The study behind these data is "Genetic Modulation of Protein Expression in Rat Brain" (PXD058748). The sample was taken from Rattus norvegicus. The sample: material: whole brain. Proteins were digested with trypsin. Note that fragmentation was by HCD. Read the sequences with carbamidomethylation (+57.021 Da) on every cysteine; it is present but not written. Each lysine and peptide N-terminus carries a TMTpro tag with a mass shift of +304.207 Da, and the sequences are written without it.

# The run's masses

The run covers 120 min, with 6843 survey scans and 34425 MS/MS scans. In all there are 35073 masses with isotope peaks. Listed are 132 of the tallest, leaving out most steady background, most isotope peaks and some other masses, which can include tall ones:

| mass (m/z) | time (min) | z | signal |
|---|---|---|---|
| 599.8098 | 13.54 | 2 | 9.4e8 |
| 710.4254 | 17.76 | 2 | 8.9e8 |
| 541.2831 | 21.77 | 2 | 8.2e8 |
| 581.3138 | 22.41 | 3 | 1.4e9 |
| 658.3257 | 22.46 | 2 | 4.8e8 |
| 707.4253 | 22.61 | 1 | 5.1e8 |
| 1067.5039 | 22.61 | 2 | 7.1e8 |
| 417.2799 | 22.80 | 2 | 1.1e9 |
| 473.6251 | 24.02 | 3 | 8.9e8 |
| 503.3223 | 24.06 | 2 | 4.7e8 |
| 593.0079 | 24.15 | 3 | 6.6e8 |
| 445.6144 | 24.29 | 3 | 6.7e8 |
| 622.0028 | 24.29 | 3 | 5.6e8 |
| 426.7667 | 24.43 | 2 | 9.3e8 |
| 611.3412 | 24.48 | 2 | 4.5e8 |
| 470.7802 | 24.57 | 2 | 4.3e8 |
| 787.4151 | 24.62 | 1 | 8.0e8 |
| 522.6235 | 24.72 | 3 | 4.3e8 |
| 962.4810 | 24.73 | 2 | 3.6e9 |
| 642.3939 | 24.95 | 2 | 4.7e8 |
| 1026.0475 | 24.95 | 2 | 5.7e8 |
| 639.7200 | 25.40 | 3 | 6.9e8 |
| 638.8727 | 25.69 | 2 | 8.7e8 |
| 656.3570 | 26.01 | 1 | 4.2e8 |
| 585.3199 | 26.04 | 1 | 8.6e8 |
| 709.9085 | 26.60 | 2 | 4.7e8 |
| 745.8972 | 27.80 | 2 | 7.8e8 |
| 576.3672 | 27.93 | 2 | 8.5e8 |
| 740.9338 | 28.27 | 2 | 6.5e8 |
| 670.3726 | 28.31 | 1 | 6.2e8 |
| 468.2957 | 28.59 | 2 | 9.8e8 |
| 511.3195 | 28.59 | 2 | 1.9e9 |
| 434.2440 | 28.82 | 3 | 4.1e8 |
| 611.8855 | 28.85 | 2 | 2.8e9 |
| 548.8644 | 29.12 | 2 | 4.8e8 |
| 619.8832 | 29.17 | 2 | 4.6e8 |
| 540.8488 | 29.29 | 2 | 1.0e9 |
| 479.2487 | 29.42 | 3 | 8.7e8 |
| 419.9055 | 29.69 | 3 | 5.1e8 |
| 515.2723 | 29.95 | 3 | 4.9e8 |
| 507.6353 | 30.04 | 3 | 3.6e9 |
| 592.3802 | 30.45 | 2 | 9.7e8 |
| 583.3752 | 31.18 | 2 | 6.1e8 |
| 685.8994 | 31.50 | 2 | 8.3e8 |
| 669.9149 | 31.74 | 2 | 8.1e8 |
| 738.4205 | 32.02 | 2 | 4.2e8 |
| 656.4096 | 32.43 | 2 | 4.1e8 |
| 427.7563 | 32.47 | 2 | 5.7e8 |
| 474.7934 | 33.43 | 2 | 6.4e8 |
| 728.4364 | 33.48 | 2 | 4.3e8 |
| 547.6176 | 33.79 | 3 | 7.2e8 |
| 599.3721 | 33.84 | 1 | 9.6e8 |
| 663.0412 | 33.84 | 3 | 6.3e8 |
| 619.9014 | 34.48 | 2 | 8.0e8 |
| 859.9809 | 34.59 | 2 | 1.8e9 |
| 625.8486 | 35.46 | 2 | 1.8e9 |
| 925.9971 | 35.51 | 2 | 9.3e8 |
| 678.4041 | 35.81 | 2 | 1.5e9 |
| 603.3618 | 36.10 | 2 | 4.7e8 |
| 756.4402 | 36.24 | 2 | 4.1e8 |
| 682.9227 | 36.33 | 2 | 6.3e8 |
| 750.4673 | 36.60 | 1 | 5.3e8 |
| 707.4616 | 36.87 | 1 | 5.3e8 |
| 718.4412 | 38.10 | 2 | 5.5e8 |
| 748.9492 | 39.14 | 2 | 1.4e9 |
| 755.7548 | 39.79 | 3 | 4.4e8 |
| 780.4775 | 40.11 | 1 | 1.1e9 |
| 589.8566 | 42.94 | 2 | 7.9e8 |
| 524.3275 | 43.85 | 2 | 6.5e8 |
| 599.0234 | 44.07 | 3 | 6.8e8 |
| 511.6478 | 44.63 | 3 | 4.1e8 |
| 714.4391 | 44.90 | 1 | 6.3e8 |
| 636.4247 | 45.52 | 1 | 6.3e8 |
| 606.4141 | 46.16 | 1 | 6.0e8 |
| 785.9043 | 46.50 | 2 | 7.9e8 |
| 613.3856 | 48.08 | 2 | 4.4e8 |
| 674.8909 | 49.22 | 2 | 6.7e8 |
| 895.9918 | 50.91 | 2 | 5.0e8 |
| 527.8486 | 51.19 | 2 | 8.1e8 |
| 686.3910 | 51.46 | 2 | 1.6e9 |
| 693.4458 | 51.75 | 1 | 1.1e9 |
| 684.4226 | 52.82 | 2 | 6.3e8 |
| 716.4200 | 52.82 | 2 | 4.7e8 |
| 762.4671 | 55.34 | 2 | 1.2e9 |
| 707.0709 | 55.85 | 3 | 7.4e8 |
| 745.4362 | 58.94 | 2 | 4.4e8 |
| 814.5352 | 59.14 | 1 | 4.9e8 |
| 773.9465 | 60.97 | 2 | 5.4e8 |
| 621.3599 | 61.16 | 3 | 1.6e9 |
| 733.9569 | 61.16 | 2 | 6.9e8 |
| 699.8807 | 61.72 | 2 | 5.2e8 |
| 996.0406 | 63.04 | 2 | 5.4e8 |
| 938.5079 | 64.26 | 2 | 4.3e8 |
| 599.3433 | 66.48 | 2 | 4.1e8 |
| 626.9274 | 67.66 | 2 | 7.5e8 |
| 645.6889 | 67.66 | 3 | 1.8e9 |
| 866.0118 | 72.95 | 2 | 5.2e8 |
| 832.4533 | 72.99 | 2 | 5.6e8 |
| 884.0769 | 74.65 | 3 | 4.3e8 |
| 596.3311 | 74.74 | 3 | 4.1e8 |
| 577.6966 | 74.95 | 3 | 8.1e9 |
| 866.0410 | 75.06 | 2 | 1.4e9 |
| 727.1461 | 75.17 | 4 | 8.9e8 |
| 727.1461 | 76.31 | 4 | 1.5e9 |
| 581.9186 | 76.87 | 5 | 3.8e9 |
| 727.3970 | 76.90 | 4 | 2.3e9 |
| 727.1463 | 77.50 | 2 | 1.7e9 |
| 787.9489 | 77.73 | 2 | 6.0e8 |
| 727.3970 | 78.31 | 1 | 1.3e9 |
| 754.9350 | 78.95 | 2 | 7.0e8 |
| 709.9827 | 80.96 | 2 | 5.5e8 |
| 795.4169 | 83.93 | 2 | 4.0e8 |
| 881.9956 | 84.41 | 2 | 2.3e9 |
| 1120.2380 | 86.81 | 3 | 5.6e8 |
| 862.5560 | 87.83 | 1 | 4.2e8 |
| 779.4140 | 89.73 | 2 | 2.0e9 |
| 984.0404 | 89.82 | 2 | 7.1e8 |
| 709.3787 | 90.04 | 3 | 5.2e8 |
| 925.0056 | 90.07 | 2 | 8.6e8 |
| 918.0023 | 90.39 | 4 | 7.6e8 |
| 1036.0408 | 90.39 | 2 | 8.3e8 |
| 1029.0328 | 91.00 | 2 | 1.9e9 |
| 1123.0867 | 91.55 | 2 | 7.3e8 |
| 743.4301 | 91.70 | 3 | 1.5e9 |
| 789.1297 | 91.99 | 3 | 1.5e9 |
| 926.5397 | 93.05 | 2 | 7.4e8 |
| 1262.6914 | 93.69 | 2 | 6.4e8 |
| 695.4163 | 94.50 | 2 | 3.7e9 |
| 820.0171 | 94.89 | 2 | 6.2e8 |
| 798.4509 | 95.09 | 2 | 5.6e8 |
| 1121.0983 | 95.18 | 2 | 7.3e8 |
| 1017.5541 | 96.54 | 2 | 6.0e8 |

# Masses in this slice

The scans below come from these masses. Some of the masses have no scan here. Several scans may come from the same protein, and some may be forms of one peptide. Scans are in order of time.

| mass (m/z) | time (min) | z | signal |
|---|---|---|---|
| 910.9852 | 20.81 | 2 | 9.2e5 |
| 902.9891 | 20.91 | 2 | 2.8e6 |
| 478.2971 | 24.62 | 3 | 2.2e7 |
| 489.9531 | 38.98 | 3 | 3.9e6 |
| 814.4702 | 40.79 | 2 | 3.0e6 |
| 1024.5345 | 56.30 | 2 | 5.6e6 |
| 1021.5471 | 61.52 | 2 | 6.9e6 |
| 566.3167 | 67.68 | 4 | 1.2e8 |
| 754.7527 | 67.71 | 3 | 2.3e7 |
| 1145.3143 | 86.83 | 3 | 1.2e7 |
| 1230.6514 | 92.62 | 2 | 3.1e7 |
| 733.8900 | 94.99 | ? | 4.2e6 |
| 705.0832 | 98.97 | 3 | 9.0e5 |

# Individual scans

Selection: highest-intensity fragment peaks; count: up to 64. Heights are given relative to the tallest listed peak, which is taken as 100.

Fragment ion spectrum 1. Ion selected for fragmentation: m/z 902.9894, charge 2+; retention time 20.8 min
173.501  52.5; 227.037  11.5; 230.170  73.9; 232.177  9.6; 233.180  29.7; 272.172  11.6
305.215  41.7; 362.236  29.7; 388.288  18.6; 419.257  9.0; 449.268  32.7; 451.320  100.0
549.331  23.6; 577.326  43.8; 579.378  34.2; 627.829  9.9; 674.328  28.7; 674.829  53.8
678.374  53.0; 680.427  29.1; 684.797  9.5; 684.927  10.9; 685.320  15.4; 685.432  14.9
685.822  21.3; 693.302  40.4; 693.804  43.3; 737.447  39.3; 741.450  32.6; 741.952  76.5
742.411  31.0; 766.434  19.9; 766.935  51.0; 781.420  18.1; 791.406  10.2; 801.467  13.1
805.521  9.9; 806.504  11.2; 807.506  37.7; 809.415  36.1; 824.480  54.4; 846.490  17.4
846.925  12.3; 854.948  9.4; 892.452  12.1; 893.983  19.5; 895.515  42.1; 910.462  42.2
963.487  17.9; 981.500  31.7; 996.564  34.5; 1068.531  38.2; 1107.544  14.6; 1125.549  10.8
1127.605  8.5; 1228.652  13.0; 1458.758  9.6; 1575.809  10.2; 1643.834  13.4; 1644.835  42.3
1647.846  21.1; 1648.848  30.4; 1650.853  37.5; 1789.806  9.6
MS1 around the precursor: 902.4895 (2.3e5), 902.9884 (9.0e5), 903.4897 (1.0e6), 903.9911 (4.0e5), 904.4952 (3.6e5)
Possible sequences:
* GSQTMTASGTQK, probability 99%
Peak identities:
451.320: y1
579.378: y2
680.427: y3
737.447: y4
824.480: y5
895.515: y6
996.564: y7
1127.605: y8
1228.652: y9
362.236: b1
449.268: b2
577.326: b3
678.374: b4
809.415: b5
910.462: b6
981.500: b7
1068.531: b8
1125.549: b9
791.406: b5-H2O
892.452: b6-H2O
963.487: b7-H2O
1107.544: b9-H2O
549.331: a3
781.420: a5
893.983: prec-H2O^2
305.215: tag ion

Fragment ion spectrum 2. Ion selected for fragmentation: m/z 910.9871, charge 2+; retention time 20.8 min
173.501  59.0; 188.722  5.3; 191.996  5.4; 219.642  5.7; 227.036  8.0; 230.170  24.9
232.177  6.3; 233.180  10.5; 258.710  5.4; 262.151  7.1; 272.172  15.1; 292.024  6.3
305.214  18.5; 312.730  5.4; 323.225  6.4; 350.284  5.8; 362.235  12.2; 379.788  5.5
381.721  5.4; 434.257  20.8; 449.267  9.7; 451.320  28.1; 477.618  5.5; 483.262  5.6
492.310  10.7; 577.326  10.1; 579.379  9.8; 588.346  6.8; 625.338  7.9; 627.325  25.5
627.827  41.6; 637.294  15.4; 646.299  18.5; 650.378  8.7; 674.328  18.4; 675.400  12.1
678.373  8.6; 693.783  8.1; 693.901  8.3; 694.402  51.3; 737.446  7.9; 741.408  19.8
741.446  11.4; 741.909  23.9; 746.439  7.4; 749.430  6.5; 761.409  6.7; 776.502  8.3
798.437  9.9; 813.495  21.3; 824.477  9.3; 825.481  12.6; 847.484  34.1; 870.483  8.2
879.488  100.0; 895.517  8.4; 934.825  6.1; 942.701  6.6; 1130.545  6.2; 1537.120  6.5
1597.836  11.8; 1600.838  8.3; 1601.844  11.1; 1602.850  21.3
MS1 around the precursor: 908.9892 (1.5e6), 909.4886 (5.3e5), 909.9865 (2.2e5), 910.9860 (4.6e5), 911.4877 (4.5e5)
Compared with scan 1, the neutral mass is about 16.00 Da heavier. Recurring here: scan 1's b2, b3, b4, y1, y2, y4, y5 and y6.
Possible sequences:
* GSQTM[Oxidation]TASGTQK, probability 90%
Peak identities:
451.320: y1
579.379: y2
737.446: y4
824.477: y5
895.517: y6
362.235: b1
449.267: b2
577.326: b3
678.373: b4
761.409: b5-CH4SO
650.378: a4
305.214: tag ion

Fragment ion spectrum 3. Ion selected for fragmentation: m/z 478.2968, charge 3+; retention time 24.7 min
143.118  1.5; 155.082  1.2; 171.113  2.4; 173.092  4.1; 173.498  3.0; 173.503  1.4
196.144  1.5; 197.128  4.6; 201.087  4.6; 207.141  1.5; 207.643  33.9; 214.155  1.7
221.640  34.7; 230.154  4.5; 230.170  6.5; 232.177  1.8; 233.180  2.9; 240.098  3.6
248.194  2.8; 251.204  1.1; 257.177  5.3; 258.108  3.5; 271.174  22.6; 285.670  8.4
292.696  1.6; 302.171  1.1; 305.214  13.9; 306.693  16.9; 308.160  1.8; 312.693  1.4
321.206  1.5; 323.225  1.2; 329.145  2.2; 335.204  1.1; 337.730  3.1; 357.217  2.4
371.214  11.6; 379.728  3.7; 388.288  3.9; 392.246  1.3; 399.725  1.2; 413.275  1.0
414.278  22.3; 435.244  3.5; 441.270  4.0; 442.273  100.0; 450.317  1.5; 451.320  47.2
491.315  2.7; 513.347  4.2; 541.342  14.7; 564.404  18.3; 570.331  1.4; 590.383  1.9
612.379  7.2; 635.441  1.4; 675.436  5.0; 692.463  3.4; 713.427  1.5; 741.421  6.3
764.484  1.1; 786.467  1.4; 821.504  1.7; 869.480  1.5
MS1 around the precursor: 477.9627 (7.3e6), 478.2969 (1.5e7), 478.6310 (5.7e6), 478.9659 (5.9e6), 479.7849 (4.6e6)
Possible sequences:
* HQVEALK, probability 99%
Peak identities:
451.320: y1
564.404: y2
635.441: y3
764.484: y4
442.273: b1
221.640: b1^2
570.331: b2
285.670: b2^2
335.204: b3^2
399.725: b4^2
869.480: b5
435.244: b5^2
414.278: a1
173.092: internal-EA-CO
201.087: internal-EA
305.214: tag ion

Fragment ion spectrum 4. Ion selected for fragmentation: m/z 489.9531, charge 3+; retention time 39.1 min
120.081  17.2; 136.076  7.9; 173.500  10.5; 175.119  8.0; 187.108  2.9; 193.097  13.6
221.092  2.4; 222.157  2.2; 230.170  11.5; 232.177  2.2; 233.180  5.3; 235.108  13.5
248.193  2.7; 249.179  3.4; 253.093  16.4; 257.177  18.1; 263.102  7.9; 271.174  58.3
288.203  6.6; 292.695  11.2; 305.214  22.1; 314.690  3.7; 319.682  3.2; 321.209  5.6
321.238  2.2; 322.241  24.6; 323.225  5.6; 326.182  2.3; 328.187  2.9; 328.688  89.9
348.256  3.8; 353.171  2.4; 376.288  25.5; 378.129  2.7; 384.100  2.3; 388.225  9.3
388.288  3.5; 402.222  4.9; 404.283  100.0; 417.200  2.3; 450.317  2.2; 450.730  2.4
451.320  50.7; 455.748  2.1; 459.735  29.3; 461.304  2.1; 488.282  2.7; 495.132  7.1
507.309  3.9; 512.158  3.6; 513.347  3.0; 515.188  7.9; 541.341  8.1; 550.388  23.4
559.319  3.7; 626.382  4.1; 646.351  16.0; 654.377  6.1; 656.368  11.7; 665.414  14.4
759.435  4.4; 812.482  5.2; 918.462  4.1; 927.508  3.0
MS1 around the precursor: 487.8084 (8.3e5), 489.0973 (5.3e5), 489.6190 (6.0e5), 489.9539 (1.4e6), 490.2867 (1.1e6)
Possible sequences:
* VHDFDVK, probability 99%
Peak identities:
451.320: y1
550.388: y2
665.414: y3
812.482: y4
927.508: y5
404.283: b1
541.341: b2
271.174: b2^2
656.368: b3
328.688: b3^2
402.222: b4^2
918.462: b5
459.735: b5^2
455.748: y5-NH3^2
319.682: b3-H2O^2
450.730: b5-H2O^2
376.288: a1
513.347: a2
235.108: internal-DF-CO
253.093: internal-HD
263.102: internal-DF
378.129: internal-DFD
515.188: internal-HDFD
120.081: F immonium
305.214: tag ion

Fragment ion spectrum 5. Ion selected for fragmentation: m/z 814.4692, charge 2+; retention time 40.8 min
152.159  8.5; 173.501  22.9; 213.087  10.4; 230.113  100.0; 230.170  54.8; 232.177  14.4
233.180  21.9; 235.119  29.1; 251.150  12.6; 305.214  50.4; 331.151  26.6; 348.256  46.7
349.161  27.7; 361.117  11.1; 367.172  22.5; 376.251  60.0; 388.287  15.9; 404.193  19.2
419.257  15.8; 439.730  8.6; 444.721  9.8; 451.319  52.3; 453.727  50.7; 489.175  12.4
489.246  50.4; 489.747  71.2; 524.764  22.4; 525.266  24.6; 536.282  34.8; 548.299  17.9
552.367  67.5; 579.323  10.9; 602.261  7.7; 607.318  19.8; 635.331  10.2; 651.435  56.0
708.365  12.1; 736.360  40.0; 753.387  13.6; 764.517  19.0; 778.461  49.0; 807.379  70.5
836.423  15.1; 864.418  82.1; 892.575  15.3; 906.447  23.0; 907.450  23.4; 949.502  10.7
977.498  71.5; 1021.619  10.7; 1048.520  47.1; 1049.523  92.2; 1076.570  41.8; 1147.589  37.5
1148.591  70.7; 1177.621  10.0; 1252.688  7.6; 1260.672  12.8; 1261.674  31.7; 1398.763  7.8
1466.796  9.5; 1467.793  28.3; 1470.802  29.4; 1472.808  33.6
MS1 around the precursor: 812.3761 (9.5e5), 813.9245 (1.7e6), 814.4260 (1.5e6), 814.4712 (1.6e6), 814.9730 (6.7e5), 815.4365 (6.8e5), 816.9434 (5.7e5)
Possible sequences:
* ACAEQIVTK, probability 99%
Peak identities:
451.319: y1
552.367: y2
651.435: y3
764.517: y4
892.575: y5
1021.619: y6
1252.688: y8
376.251: b1
536.282: b2
607.318: b3
736.360: b4
864.418: b5
977.498: b6
1076.570: b7
1177.621: b8
348.256: a1
579.323: a3
708.365: a4
836.423: a5
949.502: a6
361.117: internal-CAE
489.175: internal-CAEQ
305.214: tag ion

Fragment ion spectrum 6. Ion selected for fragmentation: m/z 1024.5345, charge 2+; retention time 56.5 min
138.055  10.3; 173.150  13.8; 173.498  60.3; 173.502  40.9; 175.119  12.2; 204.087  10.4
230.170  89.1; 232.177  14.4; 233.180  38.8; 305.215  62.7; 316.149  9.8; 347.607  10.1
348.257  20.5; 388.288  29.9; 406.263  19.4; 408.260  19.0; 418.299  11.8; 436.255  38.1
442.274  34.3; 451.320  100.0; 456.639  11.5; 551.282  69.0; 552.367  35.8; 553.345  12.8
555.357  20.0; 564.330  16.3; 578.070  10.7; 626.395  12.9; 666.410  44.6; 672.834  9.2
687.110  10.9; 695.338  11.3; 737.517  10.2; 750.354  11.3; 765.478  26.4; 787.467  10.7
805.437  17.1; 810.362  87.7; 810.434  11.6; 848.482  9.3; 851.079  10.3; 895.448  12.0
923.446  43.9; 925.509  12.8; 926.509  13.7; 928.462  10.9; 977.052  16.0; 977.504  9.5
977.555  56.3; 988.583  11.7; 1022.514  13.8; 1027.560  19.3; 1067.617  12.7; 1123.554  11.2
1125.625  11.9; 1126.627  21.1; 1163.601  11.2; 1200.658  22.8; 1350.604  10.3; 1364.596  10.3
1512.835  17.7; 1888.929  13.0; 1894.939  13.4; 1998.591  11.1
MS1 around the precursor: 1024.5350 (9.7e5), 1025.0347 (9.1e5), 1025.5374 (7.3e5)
Possible sequences:
* MDGSDIVTCVNTK, probability 99%
Peak identities:
451.320: y1
552.367: y2
666.410: y3
765.478: y4
925.509: y5
1125.625: y7
436.255: b1
551.282: b2
695.338: b4
810.362: b5
923.446: b6
1022.514: b7
1123.554: b8
408.260: a1
895.448: a6
316.149: internal-SDI
305.215: tag ion
926.509: y5 M+1

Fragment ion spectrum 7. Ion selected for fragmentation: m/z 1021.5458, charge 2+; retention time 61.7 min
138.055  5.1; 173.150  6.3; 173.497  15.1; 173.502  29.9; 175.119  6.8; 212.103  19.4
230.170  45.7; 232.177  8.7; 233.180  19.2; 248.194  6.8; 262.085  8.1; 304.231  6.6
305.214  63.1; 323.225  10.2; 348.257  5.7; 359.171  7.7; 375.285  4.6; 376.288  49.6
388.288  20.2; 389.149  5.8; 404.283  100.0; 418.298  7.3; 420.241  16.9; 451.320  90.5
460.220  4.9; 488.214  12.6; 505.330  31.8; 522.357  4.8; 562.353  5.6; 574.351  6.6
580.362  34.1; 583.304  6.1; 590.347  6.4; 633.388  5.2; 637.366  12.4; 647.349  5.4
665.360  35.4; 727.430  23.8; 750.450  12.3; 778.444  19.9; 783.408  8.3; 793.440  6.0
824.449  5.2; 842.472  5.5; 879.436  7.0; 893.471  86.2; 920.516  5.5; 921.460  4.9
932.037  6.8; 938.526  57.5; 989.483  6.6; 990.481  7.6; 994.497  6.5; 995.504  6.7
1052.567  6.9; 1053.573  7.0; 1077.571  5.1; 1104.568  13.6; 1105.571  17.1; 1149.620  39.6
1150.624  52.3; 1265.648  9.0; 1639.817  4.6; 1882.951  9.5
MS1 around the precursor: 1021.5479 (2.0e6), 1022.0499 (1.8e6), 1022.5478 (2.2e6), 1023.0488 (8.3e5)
Possible sequences:
* VTCIDPNPNFEK, probability 99%
Peak identities:
451.320: y1
580.362: y2
727.430: y3
938.526: y5
1052.567: y6
1149.620: y7
404.283: b1
505.330: b2
665.360: b3
778.444: b4
893.471: b5
1104.568: b7
562.353: y2-H2O
824.449: y4-NH3
920.516: y5-H2O
647.349: b3-H2O
376.288: a1
637.366: a3
750.450: a4
212.103: internal-PN
262.085: internal-TC
359.171: internal-PNF
389.149: internal-CID
488.214: internal-PNFE
305.214: tag ion
1053.573: y6 M+1
1105.571: b7 M+1
1150.624: y7 M+1

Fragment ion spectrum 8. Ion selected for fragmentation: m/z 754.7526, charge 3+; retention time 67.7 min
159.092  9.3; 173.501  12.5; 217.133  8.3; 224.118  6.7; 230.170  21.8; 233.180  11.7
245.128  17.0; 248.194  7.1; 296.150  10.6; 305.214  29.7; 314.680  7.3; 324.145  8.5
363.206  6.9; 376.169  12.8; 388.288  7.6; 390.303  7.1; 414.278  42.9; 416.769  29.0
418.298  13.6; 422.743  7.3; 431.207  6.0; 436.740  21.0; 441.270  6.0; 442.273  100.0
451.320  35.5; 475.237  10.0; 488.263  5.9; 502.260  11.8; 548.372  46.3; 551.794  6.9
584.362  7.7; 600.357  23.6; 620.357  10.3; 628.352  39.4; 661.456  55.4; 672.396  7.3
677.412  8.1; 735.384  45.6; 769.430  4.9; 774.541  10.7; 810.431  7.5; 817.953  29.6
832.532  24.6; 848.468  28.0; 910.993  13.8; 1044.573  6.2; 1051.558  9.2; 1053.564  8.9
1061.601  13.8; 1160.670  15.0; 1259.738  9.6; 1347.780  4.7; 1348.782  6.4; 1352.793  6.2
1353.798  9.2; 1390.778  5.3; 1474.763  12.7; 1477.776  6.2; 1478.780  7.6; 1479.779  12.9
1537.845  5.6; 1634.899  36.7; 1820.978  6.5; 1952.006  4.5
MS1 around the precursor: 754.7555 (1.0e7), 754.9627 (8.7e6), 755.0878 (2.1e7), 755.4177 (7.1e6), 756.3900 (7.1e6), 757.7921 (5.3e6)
Possible sequences:
* HWPFMVVNDAGRPK, probability 99%
Peak identities:
451.320: y1
548.372: y2
832.532: y5
416.769: y5^2
1061.601: y7
1160.670: y8
1259.738: y9
1390.778: y10
1537.845: y11
769.430: y11^2
1634.899: y12
817.953: y12^2
1820.978: y13
910.993: y13^2
442.273: b1
628.352: b2
314.680: b2^2
363.206: b3^2
436.740: b4^2
502.260: b5^2
551.794: b6^2
1044.573: y7-NH3
414.278: a1
600.357: a2
217.133: internal-PF-CO
245.128: internal-PF
376.169: internal-PFM
431.207: internal-WPF
475.237: internal-PFMV
159.092: W immonium
305.214: tag ion

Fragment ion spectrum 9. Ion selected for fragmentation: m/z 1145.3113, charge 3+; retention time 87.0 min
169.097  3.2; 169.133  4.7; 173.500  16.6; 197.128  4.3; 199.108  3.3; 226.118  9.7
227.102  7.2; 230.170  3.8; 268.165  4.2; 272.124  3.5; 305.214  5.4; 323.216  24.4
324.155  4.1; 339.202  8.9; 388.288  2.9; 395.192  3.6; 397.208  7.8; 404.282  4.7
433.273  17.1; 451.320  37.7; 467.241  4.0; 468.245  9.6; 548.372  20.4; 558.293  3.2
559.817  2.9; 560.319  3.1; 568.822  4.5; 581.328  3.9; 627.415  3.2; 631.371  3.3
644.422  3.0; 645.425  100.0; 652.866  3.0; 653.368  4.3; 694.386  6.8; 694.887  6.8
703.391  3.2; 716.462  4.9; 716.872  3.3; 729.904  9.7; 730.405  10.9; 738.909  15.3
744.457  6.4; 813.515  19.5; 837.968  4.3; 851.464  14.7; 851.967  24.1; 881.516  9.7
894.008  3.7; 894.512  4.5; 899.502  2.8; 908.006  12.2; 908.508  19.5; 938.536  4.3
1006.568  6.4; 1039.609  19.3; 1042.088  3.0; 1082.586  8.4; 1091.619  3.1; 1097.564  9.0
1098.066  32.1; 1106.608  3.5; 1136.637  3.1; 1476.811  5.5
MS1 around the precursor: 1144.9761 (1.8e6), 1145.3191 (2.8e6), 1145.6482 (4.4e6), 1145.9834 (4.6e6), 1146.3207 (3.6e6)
Possible sequences:
* QPTLHGPTPATAPQLPVAEALPEPAPPK, probability 99%
Peak identities:
451.320: y1
548.372: y2
645.425: y3
323.216: y3^2
716.462: y4
813.515: y5
1039.609: y7
433.273: b1
631.371: b3
744.457: b4
881.516: b5
938.536: b6
1136.637: b8
568.822: b8^2
652.866: b10^2
703.391: b11^2
1476.811: b12
738.909: b12^2
851.464: b14^2
908.006: b15^2
627.415: y3-H2O
1006.568: y17-NH3^2
559.817: b8-H2O^2
694.386: b11-H2O^2
729.904: b12-H2O^2
169.097: internal-PA
169.133: internal-PV-CO
197.128: internal-PV
199.108: internal-PT
226.118: internal-PQ
227.102: internal-PE
268.165: internal-PVA
272.124: internal-AEA
324.155: internal-PEP
339.202: internal-PQL
395.192: internal-PEPA
397.208: internal-PVAE
468.245: internal-PTPAT
581.328: internal-PVAEAL
305.214: tag ion
560.319: b8-H2O^2 M+1
653.368: b10^2 M+1
694.887: b11-H2O^2 M+1
730.405: b12-H2O^2 M+1
851.967: b14^2 M+1
908.508: b15^2 M+1

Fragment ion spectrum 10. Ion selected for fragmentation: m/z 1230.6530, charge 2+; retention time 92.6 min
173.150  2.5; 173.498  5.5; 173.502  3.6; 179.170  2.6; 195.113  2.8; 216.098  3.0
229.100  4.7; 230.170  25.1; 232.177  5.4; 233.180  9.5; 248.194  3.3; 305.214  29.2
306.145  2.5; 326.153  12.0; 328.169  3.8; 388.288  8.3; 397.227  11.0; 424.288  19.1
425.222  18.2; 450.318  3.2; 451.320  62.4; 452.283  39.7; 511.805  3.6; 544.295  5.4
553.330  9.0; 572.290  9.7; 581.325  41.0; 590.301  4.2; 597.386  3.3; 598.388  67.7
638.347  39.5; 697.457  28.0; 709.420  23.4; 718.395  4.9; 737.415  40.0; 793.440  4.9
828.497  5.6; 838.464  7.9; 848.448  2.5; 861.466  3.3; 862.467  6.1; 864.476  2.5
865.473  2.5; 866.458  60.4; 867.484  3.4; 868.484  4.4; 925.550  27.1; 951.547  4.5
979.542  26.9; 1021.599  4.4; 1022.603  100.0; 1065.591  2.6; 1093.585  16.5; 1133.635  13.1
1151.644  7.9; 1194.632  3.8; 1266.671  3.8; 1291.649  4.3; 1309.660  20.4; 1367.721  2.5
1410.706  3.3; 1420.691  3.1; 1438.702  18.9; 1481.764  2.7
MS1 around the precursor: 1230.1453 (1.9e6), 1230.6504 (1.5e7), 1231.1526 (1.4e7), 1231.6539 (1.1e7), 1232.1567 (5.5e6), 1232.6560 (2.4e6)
Possible sequences:
* FEGVELNTDEPPMVFK, probability 99%
Peak identities:
451.320: y1
598.388: y2
697.457: y3
828.497: y4
925.550: y5
1022.603: y6
1151.644: y7
1266.671: y8
1367.721: y9
1481.764: y10
452.283: b1
581.325: b2
638.347: b3
737.415: b4
866.458: b5
979.542: b6
1093.585: b7
1194.632: b8
1309.660: b9
1438.702: b10
1133.635: y7-H2O
848.448: b5-H2O
1291.649: b9-H2O
1420.691: b10-H2O
424.288: a1
553.330: a2
709.420: a4
838.464: a5
951.547: a6
1065.591: a7
1410.706: a10
195.113: internal-PP
216.098: internal-NT
229.100: internal-PM
326.153: internal-PPM
328.169: internal-PMV
425.222: internal-PPMV
572.290: internal-PPMVF
305.214: tag ion

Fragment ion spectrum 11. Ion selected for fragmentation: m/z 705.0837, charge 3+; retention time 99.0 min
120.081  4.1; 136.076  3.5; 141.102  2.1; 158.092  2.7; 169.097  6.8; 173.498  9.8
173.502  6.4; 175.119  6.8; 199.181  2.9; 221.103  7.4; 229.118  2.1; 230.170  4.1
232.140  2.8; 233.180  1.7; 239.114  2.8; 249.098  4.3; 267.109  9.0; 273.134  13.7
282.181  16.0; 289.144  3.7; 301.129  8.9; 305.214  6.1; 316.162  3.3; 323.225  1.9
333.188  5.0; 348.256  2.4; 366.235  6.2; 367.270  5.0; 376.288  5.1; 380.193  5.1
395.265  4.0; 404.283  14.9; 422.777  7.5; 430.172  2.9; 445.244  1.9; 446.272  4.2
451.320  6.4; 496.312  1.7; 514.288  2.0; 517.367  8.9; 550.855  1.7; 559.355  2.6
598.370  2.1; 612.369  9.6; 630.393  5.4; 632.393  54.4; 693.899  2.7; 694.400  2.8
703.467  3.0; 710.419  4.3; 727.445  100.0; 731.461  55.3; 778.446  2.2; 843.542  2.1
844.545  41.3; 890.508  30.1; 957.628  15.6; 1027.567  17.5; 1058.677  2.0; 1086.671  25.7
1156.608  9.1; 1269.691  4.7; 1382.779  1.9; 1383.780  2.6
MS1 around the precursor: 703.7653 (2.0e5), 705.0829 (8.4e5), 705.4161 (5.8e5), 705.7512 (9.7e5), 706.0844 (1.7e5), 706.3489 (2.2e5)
Possible sequences:
* VLDVLLEHYPALITGR, probability 99%
Peak identities:
175.119: y1
232.140: y2
333.188: y3
446.272: y4
559.355: y5
630.393: y6
727.445: y7
890.508: y8
1027.567: y9
514.288: y9^2
1156.608: y10
1269.691: y11
1382.779: y12
404.283: b1
517.367: b2
632.393: b3
731.461: b4
844.545: b5
957.628: b6
1086.671: b7
612.369: b8^2
693.899: b9^2
158.092: y1-NH3
316.162: y3-NH3
710.419: y7-NH3
376.288: a1
703.467: a4
1058.677: a7
141.102: internal-PA-CO
169.097: internal-PA
229.118: internal-LD
239.114: internal-EH-CO
249.098: internal-EH-H2O
267.109: internal-EH
273.134: internal-HY-CO
282.181: internal-PAL
301.129: internal-HY
380.193: internal-LEH
395.265: internal-PALI
430.172: internal-EHY
445.244: internal-YPAL
496.312: internal-PALIT
136.076: Y immonium
305.214: tag ion
694.400: b9^2 M+1
1383.780: y12 M+1

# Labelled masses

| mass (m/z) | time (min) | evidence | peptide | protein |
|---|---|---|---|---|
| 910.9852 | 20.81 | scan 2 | GSQTM[Oxidation]TASGTQK | Pclo |
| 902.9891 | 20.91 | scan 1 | GSQTMTASGTQK | Pclo |
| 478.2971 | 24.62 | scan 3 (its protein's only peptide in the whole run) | HQVEALK | Tmco3 (rests on one peptide) |
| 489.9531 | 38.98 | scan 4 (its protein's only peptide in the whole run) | VHDFDVK | Rtf1 (rests on one peptide) |
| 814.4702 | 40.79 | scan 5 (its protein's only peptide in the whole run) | ACAEQIVTK | Arhgef12 (rests on one peptide) |
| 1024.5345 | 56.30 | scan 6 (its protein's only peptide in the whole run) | MDGSDIVTCVNTK | Cfh (rests on one peptide) |
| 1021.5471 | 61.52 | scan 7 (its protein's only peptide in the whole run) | VTCIDPNPNFEK | Tmt1a (rests on one peptide) |
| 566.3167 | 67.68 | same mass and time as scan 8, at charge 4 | HWPFMVVNDAGRPK | Hspa8 |
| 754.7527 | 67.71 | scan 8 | HWPFMVVNDAGRPK | Hspa8 |
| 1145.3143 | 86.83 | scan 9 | QPTLHGPTPATAPQLPVAEALPEPAPPK | Pclo |
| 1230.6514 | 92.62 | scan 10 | FEGVELNTDEPPMVFK | Usp14 |
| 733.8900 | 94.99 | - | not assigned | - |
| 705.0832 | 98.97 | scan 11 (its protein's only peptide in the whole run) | VLDVLLEHYPALITGR | Tex10 (rests on one peptide) |

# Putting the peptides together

- Scans 1, 2 and 9: 2 peptides of Protein piccolo (Pclo, Q9JKS6). These scans cover residues 661-688 and 3653-3664 of its 5085 residues.